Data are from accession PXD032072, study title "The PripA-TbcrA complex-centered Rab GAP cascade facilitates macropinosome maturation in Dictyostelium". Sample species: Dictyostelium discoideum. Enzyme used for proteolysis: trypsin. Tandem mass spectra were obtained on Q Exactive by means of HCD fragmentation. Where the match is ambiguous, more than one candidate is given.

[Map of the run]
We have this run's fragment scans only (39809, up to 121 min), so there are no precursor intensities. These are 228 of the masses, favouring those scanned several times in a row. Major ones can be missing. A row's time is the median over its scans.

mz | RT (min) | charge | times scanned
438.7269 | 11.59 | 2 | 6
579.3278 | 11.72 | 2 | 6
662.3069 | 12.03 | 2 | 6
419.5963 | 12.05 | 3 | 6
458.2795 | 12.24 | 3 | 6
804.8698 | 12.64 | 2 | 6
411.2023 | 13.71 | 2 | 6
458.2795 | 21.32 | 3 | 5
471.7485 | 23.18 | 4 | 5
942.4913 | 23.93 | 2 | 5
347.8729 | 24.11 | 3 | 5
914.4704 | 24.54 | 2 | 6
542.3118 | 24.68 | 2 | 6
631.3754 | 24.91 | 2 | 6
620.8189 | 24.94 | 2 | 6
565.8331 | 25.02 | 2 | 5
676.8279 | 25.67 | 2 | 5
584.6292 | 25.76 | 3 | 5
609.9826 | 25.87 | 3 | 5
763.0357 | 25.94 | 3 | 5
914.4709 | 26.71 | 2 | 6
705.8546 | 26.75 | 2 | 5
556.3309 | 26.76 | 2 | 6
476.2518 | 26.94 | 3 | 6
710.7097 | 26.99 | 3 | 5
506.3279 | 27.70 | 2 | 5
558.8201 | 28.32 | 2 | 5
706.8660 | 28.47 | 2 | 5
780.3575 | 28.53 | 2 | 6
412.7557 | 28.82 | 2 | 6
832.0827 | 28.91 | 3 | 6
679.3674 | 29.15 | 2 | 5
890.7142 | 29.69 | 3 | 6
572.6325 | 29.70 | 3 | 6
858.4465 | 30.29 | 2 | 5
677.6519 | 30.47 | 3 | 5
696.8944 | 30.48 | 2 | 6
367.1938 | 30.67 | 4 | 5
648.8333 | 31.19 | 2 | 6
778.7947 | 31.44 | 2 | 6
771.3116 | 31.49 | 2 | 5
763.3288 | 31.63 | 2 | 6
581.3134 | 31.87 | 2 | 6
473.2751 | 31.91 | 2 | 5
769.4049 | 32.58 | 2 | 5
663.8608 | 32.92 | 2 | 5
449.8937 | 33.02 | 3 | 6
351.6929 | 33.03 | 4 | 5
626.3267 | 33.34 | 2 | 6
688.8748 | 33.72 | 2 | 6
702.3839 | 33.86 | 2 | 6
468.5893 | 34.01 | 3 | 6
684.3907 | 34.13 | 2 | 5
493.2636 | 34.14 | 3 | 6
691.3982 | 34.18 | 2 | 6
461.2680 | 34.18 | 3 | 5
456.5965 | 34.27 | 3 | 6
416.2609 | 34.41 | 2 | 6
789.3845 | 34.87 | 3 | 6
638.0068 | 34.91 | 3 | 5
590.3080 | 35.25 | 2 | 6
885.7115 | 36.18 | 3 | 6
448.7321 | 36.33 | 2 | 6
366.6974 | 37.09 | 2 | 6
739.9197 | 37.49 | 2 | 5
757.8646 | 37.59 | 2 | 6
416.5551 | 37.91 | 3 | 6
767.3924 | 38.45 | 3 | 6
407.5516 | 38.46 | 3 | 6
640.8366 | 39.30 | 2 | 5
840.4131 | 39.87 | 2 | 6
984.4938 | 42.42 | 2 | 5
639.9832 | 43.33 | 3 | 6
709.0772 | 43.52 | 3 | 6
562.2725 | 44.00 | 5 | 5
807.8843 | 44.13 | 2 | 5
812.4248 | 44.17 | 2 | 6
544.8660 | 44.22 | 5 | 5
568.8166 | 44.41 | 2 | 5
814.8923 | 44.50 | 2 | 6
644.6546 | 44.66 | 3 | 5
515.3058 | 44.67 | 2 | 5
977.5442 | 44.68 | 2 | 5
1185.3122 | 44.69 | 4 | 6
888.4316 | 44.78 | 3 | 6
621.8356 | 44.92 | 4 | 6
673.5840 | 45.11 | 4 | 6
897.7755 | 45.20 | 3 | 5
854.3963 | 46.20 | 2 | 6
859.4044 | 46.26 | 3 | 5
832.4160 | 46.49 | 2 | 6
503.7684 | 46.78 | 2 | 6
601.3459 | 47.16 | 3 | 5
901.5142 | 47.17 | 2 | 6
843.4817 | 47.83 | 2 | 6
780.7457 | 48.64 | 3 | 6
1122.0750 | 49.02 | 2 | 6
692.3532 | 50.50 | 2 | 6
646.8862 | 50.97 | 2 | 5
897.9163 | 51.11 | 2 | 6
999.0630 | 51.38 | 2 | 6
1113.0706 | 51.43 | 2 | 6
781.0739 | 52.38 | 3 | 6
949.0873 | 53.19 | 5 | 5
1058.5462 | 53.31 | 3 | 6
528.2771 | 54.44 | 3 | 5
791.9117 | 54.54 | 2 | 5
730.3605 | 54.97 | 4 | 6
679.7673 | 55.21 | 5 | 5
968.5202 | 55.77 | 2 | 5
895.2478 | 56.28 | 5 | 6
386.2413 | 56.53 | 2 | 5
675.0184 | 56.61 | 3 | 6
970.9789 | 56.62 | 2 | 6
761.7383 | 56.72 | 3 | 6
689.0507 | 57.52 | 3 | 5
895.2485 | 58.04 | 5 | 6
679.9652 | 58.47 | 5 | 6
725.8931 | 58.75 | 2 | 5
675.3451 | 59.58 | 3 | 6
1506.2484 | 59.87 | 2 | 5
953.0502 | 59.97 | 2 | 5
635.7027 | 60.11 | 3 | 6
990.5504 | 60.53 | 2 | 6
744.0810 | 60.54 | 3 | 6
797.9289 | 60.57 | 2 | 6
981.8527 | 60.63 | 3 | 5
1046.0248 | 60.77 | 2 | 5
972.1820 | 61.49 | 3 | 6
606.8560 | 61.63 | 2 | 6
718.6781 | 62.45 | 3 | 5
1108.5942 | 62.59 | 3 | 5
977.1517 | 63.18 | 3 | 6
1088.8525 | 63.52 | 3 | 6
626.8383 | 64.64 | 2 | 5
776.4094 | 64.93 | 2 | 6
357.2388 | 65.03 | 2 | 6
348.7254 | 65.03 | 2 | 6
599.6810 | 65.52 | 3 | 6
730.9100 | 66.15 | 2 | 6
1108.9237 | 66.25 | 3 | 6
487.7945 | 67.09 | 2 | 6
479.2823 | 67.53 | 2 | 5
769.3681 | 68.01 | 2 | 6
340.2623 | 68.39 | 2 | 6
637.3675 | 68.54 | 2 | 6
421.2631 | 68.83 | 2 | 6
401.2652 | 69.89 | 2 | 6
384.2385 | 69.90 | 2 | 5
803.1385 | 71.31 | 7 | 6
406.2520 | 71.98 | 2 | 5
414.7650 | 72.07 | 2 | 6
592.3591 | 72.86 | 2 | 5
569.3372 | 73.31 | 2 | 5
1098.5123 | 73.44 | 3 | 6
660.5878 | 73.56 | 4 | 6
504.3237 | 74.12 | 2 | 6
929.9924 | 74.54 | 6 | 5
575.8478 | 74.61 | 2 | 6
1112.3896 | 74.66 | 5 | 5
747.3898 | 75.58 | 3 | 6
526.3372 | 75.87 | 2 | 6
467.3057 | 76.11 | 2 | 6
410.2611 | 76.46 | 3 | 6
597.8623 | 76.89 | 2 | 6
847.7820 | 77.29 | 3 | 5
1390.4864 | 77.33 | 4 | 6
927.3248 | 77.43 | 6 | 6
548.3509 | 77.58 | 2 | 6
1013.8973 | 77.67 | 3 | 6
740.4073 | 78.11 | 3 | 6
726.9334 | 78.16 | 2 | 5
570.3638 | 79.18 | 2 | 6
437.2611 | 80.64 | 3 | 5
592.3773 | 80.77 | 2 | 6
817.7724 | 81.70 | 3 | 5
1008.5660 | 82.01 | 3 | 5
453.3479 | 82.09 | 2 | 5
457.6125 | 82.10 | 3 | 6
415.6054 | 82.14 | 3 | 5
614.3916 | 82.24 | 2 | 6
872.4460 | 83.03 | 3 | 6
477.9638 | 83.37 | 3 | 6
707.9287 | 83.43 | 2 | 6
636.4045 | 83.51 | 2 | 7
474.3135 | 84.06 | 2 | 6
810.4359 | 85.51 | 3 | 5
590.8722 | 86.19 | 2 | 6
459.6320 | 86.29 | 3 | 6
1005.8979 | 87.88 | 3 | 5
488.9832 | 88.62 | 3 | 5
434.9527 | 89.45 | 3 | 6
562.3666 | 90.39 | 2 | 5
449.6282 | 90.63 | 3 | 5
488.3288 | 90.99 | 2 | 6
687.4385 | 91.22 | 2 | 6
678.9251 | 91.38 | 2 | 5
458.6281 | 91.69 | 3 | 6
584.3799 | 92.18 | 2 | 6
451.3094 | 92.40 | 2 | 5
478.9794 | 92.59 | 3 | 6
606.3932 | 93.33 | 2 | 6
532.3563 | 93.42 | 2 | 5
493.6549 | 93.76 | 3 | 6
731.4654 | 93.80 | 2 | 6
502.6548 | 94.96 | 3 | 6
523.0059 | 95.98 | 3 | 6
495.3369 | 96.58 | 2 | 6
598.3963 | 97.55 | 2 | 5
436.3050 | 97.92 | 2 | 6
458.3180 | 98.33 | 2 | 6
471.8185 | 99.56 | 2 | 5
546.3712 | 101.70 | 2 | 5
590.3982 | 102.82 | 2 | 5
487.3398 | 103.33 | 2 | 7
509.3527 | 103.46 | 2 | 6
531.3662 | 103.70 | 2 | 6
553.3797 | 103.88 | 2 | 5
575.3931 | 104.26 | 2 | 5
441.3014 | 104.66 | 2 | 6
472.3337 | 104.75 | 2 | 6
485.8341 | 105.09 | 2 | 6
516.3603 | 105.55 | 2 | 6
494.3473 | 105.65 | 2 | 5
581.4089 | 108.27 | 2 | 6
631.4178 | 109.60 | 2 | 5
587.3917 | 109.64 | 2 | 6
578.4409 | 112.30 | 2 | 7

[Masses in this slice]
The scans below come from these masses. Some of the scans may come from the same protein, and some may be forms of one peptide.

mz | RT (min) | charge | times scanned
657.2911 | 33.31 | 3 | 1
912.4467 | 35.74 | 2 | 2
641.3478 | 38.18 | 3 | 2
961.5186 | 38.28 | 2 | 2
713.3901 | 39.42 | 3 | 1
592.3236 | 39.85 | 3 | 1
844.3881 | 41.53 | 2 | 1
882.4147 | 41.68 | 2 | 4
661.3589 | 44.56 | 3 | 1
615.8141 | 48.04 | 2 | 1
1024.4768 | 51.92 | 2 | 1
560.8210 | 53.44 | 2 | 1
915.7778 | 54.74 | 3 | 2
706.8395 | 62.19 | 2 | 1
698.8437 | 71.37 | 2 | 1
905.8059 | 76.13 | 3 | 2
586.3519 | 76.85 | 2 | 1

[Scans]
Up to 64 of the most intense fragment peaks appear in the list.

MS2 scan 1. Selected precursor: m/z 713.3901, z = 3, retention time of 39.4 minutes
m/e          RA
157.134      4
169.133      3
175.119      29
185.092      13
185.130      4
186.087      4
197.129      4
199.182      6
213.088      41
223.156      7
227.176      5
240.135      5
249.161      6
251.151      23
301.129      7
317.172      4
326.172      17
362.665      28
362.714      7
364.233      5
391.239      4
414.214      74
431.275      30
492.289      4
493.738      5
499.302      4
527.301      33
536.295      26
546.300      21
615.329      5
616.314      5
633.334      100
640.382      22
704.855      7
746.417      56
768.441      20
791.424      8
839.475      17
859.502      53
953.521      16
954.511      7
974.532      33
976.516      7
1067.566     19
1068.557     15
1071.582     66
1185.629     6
Peaks accounted for: 175.119 is y1 +R | 431.275 is y3 +QK | 546.300 is y4 +D | 633.334 is y5 +S | 317.172 is y5^2+ | 746.417 is y6 +I | 859.502 is y7 +L | 974.532 is y8 +D | 1071.582 is y9 +P | 536.295 is y9^2+ | 1185.629 is y10 +N | 414.214 is b3 +IYH | 527.301 is b4 +L | 640.382 is b5 +L | 768.441 is b6 +Q | 839.475 is b7 +A | 953.521 is b8 +N | 1067.566 is b9 +N | 615.329 is y5-18 | 616.314 is y5-17 | 249.161 is a2 | 499.302 is a4 | 185.092 is int PD-28 | 186.087 is int AN | 199.182 is int LL-28 | 213.088 is int PD | 223.156 is int HL-28 | 227.176 is int LL | 251.151 is int HL | 301.129 is int YH | 326.172 is int PDL | 364.233 is int HLL
Leading candidate: IYHLLQANNPDLISDQKR
Conf.: 99%
Source protein: Eukaryotic translation initiation factor 2 subunit 2 (eif2s2, Q54T27)

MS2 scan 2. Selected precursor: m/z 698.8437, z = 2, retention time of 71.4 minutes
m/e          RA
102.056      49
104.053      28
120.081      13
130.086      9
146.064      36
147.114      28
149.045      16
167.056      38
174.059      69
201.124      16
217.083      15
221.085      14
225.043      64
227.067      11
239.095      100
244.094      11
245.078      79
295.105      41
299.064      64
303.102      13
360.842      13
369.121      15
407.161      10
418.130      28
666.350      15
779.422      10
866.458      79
Peaks accounted for: 147.114 is y1 +K | 666.350 is y5 | 779.422 is y6 +L | 866.458 is y7 +S | 174.059 is b1 +[+42.0106]-M | 303.102 is b2 +E | 418.130 is b3 +D | 130.086 is y1-17 | 146.064 is a1 | 407.161 is int DQY | 102.056 is E immonium | 104.053 is M immonium
Leading candidate: [+42.0106]-MEDISLDQYIK
Conf.: 99%
Source protein: RNA-binding region RNP-1 domain-containing protein (DDB_G0285361, Q54NB4)

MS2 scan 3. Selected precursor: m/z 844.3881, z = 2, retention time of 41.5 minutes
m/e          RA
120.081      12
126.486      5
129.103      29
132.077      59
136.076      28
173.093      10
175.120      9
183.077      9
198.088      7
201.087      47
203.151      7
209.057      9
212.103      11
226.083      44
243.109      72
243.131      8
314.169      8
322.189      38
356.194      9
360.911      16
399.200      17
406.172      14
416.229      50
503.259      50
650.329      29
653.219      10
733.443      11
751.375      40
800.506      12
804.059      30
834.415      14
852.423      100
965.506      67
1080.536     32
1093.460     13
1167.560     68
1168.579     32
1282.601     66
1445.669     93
Peaks accounted for: 175.120 is y1 +R | 416.229 is y4 +PSG | 503.259 is y5 +S | 650.329 is y6 +F | 751.375 is y7 +T | 852.423 is y8 +T | 965.506 is y9 +I | 1080.536 is y10 +D | 1167.560 is y11 +S | 1282.601 is y12 +D | 1445.669 is y13 +Y | 243.109 is b2 +NQ | 406.172 is b3 +Y | 399.200 is y4-17 | 834.415 is y8-18 | 226.083 is b2-17 | 120.081 is F immonium | 136.076 is Y immonium
Leading candidate: NQYDSDITTFSPSGR
Conf.: 99%
Source protein: Proteasome subunit alpha type-1 (psmA1, Q27562)

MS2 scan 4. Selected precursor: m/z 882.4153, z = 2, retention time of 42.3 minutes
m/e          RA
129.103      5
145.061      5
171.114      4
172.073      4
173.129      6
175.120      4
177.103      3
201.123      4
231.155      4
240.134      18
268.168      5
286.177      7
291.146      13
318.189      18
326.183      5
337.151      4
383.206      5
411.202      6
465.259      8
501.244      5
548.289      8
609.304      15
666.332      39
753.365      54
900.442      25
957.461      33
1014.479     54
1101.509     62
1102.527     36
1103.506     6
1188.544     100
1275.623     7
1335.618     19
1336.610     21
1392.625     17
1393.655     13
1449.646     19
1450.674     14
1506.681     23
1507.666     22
Peaks accounted for: -
Leading candidate: unknown

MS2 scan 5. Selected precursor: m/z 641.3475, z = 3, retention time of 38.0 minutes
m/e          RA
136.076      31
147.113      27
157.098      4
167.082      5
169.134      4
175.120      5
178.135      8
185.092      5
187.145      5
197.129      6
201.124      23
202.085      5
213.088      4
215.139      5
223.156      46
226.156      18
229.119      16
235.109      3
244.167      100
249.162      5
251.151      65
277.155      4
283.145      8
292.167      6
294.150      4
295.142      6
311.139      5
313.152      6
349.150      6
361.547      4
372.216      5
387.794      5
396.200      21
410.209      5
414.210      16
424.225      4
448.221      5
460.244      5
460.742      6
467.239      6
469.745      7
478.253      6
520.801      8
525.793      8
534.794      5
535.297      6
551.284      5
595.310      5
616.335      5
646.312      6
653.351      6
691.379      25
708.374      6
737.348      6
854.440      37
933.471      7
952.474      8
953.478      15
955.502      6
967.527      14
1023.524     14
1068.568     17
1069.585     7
Peaks accounted for: 147.113 is y1 +K | 244.167 is y2 +P | 691.379 is y6 | 967.527 is y8 +LY | 251.151 is b2 +HL | 414.210 is b3 +Y | 854.440 is b7 | 955.502 is b8 +T | 478.253 is b8^2+ | 1068.568 is b9 +L | 534.794 is b9^2+ | 616.335 is b10^2+ +Y | 226.156 is y2-18 | 396.200 is b3-18 | 708.374 is b6-18 | 469.745 is b8-17^2+ | 525.793 is b9-18^2+ | 223.156 is a2 | 157.098 is int PS-28 | 167.082 is int PS-18 | 169.134 is int VP-28 | 185.092 is int PS | 187.145 is int TL-28 | 197.129 is int VP | 215.139 is int TL | 235.109 is int FS | 249.162 is int LY-28 | 277.155 is int LY | 283.145 is int YF-28 | 292.167 is int YK | 295.142 is int PSQ-18 | 311.139 is int YF | 313.152 is int PSQ | 349.150 is int FSN | 424.225 is int LYF | 448.221 is int FSNV | 136.076 is Y immonium | 535.297 is b9^2+ M+1
Leading candidate: HLYKPSQTLYFSNVPK
Conf.: 99%
Source protein: RRM domain-containing protein (DDB_G0275365, Q553T2)

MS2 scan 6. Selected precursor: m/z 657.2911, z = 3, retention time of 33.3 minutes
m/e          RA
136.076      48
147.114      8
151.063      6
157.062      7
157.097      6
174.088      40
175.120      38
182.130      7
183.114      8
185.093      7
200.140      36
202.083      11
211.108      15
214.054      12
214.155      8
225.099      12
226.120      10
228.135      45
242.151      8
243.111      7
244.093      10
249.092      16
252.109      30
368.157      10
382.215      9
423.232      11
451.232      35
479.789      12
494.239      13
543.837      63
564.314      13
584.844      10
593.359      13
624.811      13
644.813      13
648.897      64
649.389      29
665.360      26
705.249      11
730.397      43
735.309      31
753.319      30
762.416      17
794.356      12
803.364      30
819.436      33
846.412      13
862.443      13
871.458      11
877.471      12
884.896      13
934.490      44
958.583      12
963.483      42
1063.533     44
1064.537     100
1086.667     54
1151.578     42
Peaks accounted for: 175.120 is y1 +R | 451.232 is y3 +FE | 226.120 is y3^2+ | 564.314 is y4 +L | 665.360 is y5 +T | 762.416 is y6 +P | 819.436 is y7 +G | 963.483 is y9 +GS | 1064.537 is y10 +T | 1151.578 is y11 +S | 644.813 is y12^2+ +H | 803.364 is y15^2+ +DSD | 884.896 is y16^2+ +Y | 202.083 is b2 +NS | 794.356 is y15-18^2+ | 174.088 is a2 | 136.076 is Y immonium
Leading candidate: NSYDSDHSTGSGPTLFER
Conf.: 99%
Source protein: RNA-binding region RNP-1 domain-containing protein (DDB_G0285361, Q54NB4)

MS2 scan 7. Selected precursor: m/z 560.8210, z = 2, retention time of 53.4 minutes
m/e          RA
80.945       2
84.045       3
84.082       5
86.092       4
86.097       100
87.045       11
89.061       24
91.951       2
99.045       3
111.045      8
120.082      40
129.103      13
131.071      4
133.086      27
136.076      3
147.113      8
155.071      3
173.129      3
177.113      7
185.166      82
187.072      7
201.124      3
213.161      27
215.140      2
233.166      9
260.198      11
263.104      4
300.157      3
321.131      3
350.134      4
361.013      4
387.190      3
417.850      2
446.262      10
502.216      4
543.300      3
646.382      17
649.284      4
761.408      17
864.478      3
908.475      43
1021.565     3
Peaks accounted for: 147.113 is y1 +K | 260.198 is y2 +I | 446.262 is y4 +GE | 646.382 is y6 +SL | 761.408 is y7 +D | 908.475 is y8 +F | 1021.565 is y9 +L | 213.161 is b2 +VL | 129.103 is y1-18 | 185.166 is a2 | 173.129 is int SL-28 | 187.072 is int GE | 201.124 is int SL | 263.104 is int FD | 300.157 is int LGE | 350.134 is int FDS | 387.190 is int SLGE | 84.045 is E-18 immonium | 84.082 is K-17 immonium | 86.097 is L/I immonium | 120.082 is F immonium
Leading candidate: VLFDSLGEIK
Conf.: 99%
Source protein: RNA-binding region RNP-1 domain-containing protein (DDB_G0285361, Q54NB4)

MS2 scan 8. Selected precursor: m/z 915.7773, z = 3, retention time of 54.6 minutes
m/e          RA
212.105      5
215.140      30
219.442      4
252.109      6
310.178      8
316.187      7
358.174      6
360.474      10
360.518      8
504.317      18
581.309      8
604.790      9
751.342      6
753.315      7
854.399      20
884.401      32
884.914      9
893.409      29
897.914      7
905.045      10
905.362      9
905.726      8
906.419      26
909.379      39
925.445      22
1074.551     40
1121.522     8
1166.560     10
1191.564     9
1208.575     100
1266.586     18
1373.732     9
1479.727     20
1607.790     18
Peaks accounted for: 310.178 is y2 +YK | 581.309 is y4 +RD | 854.399 is y7 +GTD | 925.445 is y8 +A | 1208.575 is y10 +PW | 604.790 is y10^2+ | 1479.727 is y13 +GTI | 1607.790 is y14 +Q | 1121.522 is y20^2+ | 215.140 is b2 +TI | 316.187 is b3 +T | 1266.586 is b12 | 1191.564 is y10-17
Leading candidate: TITTSDGDTFVQGTIPWAGTDRDYK
Conf.: 90%
Source protein: Eukaryotic translation initiation factor 2 subunit 2 (eif2s2, Q54T27)

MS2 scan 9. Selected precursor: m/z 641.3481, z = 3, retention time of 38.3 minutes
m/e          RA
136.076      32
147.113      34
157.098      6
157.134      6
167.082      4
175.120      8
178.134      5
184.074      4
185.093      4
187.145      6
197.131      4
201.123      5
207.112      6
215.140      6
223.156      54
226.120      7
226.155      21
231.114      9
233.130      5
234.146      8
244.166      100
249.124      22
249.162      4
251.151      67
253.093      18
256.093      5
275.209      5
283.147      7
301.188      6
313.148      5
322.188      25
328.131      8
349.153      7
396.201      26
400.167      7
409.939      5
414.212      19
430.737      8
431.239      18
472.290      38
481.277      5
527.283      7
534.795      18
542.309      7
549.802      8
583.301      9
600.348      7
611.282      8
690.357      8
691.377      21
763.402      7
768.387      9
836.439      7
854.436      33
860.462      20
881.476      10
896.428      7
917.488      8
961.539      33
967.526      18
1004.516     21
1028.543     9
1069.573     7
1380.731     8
Same precursor as scan 5 and at about the same time. Recurring here: that scan's b2, b3, b9^2+, y1, y2, y6 and y8.
Peaks accounted for: 147.113 is y1 +K | 244.166 is y2 +P | 691.377 is y6 | 967.526 is y8 +LY | 1380.731 is y12 | 836.439 is y14^2+ +YK | 251.151 is b2 +HL | 414.212 is b3 +Y | 542.309 is b4 +K | 534.795 is b9^2+ | 226.155 is y2-18 | 527.283 is y5-17 | 396.201 is b3-18 | 223.156 is a2 | 157.098 is int PS-28 | 167.082 is int PS-18 | 185.093 is int PS | 187.145 is int TL-28 | 197.131 is int VP | 215.140 is int TL | 313.148 is int PSQ | 349.153 is int FSN | 136.076 is Y immonium
Leading candidate: HLYKPSQTLYFSNVPK
Conf.: 98%
Source protein: RRM domain-containing protein (DDB_G0275365, Q553T2)

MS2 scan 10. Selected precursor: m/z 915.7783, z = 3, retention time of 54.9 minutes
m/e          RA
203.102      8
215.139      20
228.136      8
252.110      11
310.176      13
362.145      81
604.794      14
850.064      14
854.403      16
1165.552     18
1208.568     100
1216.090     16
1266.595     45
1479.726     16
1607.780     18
The same precursor as scan 8 and at about the same time. Shared peaks include that scan's b2, b12, y2, y7, y10, y10^2+, y13 and y14.
Peaks accounted for: 310.176 is y2 +YK | 854.403 is y7 | 1208.568 is y10 +PWA | 604.794 is y10^2+ | 1479.726 is y13 +GTI | 1607.780 is y14 +Q | 215.139 is b2 +TI | 1266.595 is b12 | 203.102 is int TT | 228.136 is int VQ
Leading candidate: TITTSDGDTFVQGTIPWAGTDRDYK
Conf.: 90%
Source protein: Eukaryotic translation initiation factor 2 subunit 2 (eif2s2, Q54T27)

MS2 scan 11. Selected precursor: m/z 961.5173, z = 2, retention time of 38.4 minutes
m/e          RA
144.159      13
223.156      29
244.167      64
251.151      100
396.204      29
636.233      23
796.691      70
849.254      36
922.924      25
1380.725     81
Same neutral mass as scan 9, in a different charge state and at about the same time. The peaks in common include scan 9's b2, y2 and y12.
Peaks accounted for: 244.167 is y2 +PK | 1380.725 is y12 | 251.151 is b2 +HL | 396.204 is b3-18 | 223.156 is a2
Leading candidate: HLYKPSQTLYFSNVPK
Conf.: 60%
Source protein: RRM domain-containing protein (DDB_G0275365, Q553T2), if the peptide is right

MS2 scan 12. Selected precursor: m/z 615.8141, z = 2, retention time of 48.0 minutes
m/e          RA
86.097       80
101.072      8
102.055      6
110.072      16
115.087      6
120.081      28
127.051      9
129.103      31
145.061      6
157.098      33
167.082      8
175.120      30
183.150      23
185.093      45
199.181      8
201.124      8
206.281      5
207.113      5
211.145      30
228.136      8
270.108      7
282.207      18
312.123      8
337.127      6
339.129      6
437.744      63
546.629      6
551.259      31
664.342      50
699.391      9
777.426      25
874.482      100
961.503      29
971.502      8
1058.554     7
Peaks accounted for: 175.120 is y1 +R | 551.259 is y4 +NFD | 664.342 is y5 +L | 777.426 is y6 +L | 874.482 is y7 +P | 437.744 is y7^2+ | 961.503 is y8 +S | 1058.554 is y9 +P | 270.108 is b3 +GDP | 339.129 is b4-18 | 145.061 is a2 | 157.098 is int PS-28 | 167.082 is int PS-18 | 183.150 is int PL-28 | 185.093 is int PS | 211.145 is int PL | 228.136 is int LN | 86.097 is L/I immonium | 120.081 is F immonium
Leading candidate: GDPSPLLNFDR
Conf.: 99%
Source protein: Golgi to ER traffic protein 4 homolog (DDB_G0281815, Q54TH4)

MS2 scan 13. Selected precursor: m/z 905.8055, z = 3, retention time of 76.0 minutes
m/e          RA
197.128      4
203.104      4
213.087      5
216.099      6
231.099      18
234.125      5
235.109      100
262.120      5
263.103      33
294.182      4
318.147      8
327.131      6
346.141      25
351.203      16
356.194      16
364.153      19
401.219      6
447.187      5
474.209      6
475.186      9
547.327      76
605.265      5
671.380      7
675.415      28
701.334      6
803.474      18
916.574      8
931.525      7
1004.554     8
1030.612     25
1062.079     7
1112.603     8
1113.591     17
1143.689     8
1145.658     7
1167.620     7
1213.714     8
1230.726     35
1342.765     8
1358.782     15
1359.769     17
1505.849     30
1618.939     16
Peaks accounted for: 294.182 is y2 +FK | 351.203 is y3 +G | 547.327 is y5 +PV | 675.415 is y6 +K | 803.474 is y7 +Q | 916.574 is y8 +L | 1030.612 is y9 +N | 1143.689 is y10 +L | 1230.726 is y11 +S | 1358.782 is y12 +Q | 1505.849 is y13 +F | 1618.939 is y14 +L | 1004.554 is y17^2+ +FNQ | 263.103 is b2 +DF | 364.153 is b3 +T | 1213.714 is y11-17 | 671.380 is y12-17^2+ | 1167.620 is y20-18^2+ | 346.141 is b3-18 | 475.186 is b4-18 | 235.109 is a2 | 197.128 is int PV | 203.104 is int TE-28 | 213.087 is int TE-18 | 216.099 is int TN | 231.099 is int TE | 234.125 is int NF-28 | 262.120 is int NF | 356.194 is int NQL | 401.219 is int PVGF
Leading candidate: DFTETNFNQLFQSLNLQKPVGFK
Conf.: 99%
Source protein: RRM domain-containing protein (DDB_G0275365, Q553T2)

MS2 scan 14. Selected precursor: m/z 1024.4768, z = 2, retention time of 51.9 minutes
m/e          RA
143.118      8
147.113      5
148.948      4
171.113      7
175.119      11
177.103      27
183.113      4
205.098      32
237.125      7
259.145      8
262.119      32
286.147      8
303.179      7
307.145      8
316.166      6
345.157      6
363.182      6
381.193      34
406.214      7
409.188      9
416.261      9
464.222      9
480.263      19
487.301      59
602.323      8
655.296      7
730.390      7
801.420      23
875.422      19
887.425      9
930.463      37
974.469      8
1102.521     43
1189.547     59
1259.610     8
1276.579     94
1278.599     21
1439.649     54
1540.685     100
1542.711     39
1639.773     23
Peaks accounted for: 175.119 is y1 +R | 303.179 is y2 +Q | 416.261 is y3 +I | 487.301 is y4 +A | 602.323 is y5 +D | 730.390 is y6 +Q | 801.420 is y7 +A | 930.463 is y8 +E | 1102.521 is y10 +GD | 1189.547 is y11 +S | 1276.579 is y12 +S | 1439.649 is y13 +Y | 1540.685 is y14 +T | 1639.773 is y15 +V | 205.098 is b2 +GF | 262.119 is b3 +G | 409.188 is b4 +F | 286.147 is y2-17 | 177.103 is a2 | 381.193 is a4
Leading candidate: GFGFVTYSSGDEAQDAIQR
Conf.: 99%
Source protein: RNA-binding region RNP-1 domain-containing protein (DDB_G0292698, Q54CU2)

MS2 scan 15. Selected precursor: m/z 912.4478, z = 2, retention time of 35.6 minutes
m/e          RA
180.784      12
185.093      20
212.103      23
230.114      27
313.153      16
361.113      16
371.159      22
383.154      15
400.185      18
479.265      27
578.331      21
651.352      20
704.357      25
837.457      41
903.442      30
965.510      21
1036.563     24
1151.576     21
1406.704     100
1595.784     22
Peaks accounted for: 479.265 is y4 | 578.331 is y5 +V | 837.457 is y8 +STA | 965.510 is y9 +Q | 1036.563 is y10 +A | 1151.576 is y11 +D | 1406.704 is y14 +PSA | 230.114 is b2 +QT | 212.103 is b2-18 | 313.153 is b3-18 | 400.185 is b4-18 | 903.442 is precursor-18^2+ | 185.093 is int SP | 371.159 is int PSAD
Leading candidate: QTTSPSADAQSTAVNAFK
Conf.: 90%
Source protein: F-actin-capping protein subunit alpha (acpB, P13022)

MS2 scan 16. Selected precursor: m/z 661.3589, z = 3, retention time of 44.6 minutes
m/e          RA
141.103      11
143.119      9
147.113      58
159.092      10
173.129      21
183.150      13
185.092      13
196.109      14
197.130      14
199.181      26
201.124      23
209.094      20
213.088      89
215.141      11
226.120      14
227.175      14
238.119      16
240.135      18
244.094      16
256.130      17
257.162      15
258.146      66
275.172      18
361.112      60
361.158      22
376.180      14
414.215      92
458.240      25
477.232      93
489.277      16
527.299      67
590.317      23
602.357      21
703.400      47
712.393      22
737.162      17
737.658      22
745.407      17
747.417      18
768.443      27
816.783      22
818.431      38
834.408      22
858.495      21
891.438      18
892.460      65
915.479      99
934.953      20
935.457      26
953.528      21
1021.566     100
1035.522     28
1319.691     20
Relative to scan 1, this peptide measures about 156.09 Da lighter. The peaks in common include scan 1's b3, b4, b6 and b8. Shifted by that mass: that scan's y5 to 477.232 (y4 here), y6 to 590.317 (y5 here), y7 to 703.400 (y6 here), y8 to 818.431 (y7 here), y9 to 915.479 (y8 here).
Peaks accounted for: 147.113 is y1 +K | 275.172 is y2 +Q | 477.232 is y4 +SD | 590.317 is y5 +I | 703.400 is y6 +L | 818.431 is y7 +D | 915.479 is y8 +P | 458.240 is y8^2+ | 414.215 is b3 +IYH | 527.299 is b4 +L | 768.443 is b6 +LQ | 953.528 is b8 +AN | 257.162 is y2-18 | 258.146 is y2-17 | 173.129 is int IS-28 | 185.092 is int PD-28 | 199.181 is int LL-28 | 201.124 is int IS | 213.088 is int PD | 227.175 is int LL | 244.094 is int DQ
Leading candidate: IYHLLQANNPDLISDQK
Conf.: 90%
Source protein: Eukaryotic translation initiation factor 2 subunit 2 (eif2s2, Q54T27)

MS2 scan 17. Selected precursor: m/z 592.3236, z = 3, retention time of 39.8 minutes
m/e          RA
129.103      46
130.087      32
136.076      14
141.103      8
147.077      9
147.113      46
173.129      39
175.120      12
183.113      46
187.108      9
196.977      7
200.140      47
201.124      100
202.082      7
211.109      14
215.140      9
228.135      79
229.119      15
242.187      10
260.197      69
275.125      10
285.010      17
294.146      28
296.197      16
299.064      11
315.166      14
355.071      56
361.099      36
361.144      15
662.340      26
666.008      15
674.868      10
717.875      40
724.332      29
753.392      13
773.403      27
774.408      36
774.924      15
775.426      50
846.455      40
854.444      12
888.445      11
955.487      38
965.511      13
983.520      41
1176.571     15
Peaks accounted for: 147.113 is y1 +K | 260.197 is y2 +L | 662.340 is y6 | 775.426 is y7 +I | 846.455 is y8 +A | 983.520 is y9 +H | 717.875 is y13^2+ | 774.408 is y14^2+ +I | 228.135 is b2 +LN | 129.103 is y1-18 | 130.087 is y1-17 | 242.187 is y2-18 | 965.511 is y9-18 | 211.109 is b2-17 | 200.140 is a2 | 173.129 is int IS-28 | 183.113 is int IS-18 | 201.124 is int IS | 202.082 is int SN | 229.119 is int DL | 275.125 is int HH | 315.166 is int NIS
Leading candidate: LNISNLHHAISEADLK
Conf.: 99%
Source protein: RNA-binding region RNP-1 domain-containing protein (DDB_G0285361, Q54NB4)

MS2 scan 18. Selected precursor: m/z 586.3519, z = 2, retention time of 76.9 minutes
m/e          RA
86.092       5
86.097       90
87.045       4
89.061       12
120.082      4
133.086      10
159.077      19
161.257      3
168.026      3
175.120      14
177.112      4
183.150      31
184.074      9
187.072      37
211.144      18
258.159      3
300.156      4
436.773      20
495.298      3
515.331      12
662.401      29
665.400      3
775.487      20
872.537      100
Peaks accounted for: 175.120 is y1 +R | 515.331 is y4 +NLL | 662.401 is y5 +F | 775.487 is y6 +L | 872.537 is y7 +P | 436.773 is y7^2+ | 187.072 is b2 +DA | 300.156 is b3 +L | 159.077 is a2 | 183.150 is int LP-28 | 211.144 is int LP | 86.097 is L/I immonium | 120.082 is F immonium
Leading candidate: DALPLFNLLR
Conf.: 99%
Source protein: Golgi to ER traffic protein 4 homolog (DDB_G0281815, Q54TH4)

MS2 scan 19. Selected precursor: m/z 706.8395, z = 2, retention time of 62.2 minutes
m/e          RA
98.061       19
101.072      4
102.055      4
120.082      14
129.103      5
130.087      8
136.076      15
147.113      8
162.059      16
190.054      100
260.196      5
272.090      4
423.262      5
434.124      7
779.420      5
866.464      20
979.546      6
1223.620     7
Relative to scan 2, the neutral mass is about 15.99 Da heavier. Shared peaks include scan 2's y1 and y7. Moved by the same mass: scan 2's b1 to 190.054, b3 to 434.124.
Peaks accounted for: 147.113 is y1 +K | 260.196 is y2 +I | 423.262 is y3 +Y | 866.464 is y7 | 979.546 is y8 +I | 1223.620 is y10 +ED | 190.054 is b1 +[+42.0106]-M[+15.9949] | 434.124 is b3 +ED | 129.103 is y1-18 | 130.087 is y1-17 | 162.059 is a1 | 101.072 is Q immonium | 102.055 is E immonium | 136.076 is Y immonium
Leading candidate: [+42.0106]-M[+15.9949]EDISLDQYIK
Conf.: 99%
Source protein: RNA-binding region RNP-1 domain-containing protein (DDB_G0285361, Q54NB4)

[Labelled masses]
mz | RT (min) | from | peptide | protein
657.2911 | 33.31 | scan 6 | NSYDSDHSTGSGPTLFER | RNA-binding region RNP-1 domain-containing protein (Q54NB4)
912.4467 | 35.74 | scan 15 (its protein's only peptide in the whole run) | QTTSPSADAQSTAVNAFK | acpB (rests on one peptide)
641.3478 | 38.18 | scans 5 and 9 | HLYKPSQTLYFSNVPK | RRM domain-containing protein (Q553T2)
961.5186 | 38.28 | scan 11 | HLYKPSQTLYFSNVPK (uncertain) | RRM domain-containing protein (Q553T2), if the peptide is right
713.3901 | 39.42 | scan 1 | IYHLLQANNPDLISDQKR | eif2s2
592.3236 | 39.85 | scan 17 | LNISNLHHAISEADLK | RNA-binding region RNP-1 domain-containing protein (Q54NB4)
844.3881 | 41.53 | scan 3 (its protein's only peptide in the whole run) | NQYDSDITTFSPSGR | psmA1 (rests on one peptide)
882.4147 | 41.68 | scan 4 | unknown | -
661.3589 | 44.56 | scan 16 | IYHLLQANNPDLISDQK | eif2s2
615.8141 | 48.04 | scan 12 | GDPSPLLNFDR | DDB_G0281815
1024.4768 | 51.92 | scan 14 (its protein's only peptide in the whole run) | GFGFVTYSSGDEAQDAIQR | RNA-binding region RNP-1 domain-containing protein (Q54CU2) (rests on one peptide)
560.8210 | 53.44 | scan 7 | VLFDSLGEIK | RNA-binding region RNP-1 domain-containing protein (Q54NB4)
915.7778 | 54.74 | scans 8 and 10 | TITTSDGDTFVQGTIPWAGTDRDYK | eif2s2
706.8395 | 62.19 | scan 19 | [+42.0106]-M[+15.9949]EDISLDQYIK | RNA-binding region RNP-1 domain-containing protein (Q54NB4)
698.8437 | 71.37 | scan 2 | [+42.0106]-MEDISLDQYIK | RNA-binding region RNP-1 domain-containing protein (Q54NB4)
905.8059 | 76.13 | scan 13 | DFTETNFNQLFQSLNLQKPVGFK | RRM domain-containing protein (Q553T2)
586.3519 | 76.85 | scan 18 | DALPLFNLLR | DDB_G0281815

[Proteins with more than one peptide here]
- Scans 1, 8, 10 and 16: 3 peptides of Eukaryotic translation initiation factor 2 subunit 2 (eif2s2, Q54T27). These scans cover residues 140-164 and 172-189 of its 317 residues.
- Scans 2, 6, 7, 17 and 19: 4 peptides of RNA-binding region RNP-1 domain-containing protein (DDB_G0285361, Q54NB4). These scans cover residues 1-11, 202-219 and 243-268 of its 327 residues.
- Scans 5, 9 and 13: 2 peptides of RRM domain-containing protein (DDB_G0275365, Q553T2). These scans cover residues 481-519 of its 695 residues. Scan 11 may belong here too.
- Scans 12 and 18: 2 peptides of Golgi to ER traffic protein 4 homolog (DDB_G0281815, Q54TH4). These scans cover residues 205-215 and 224-233 of its 309 residues.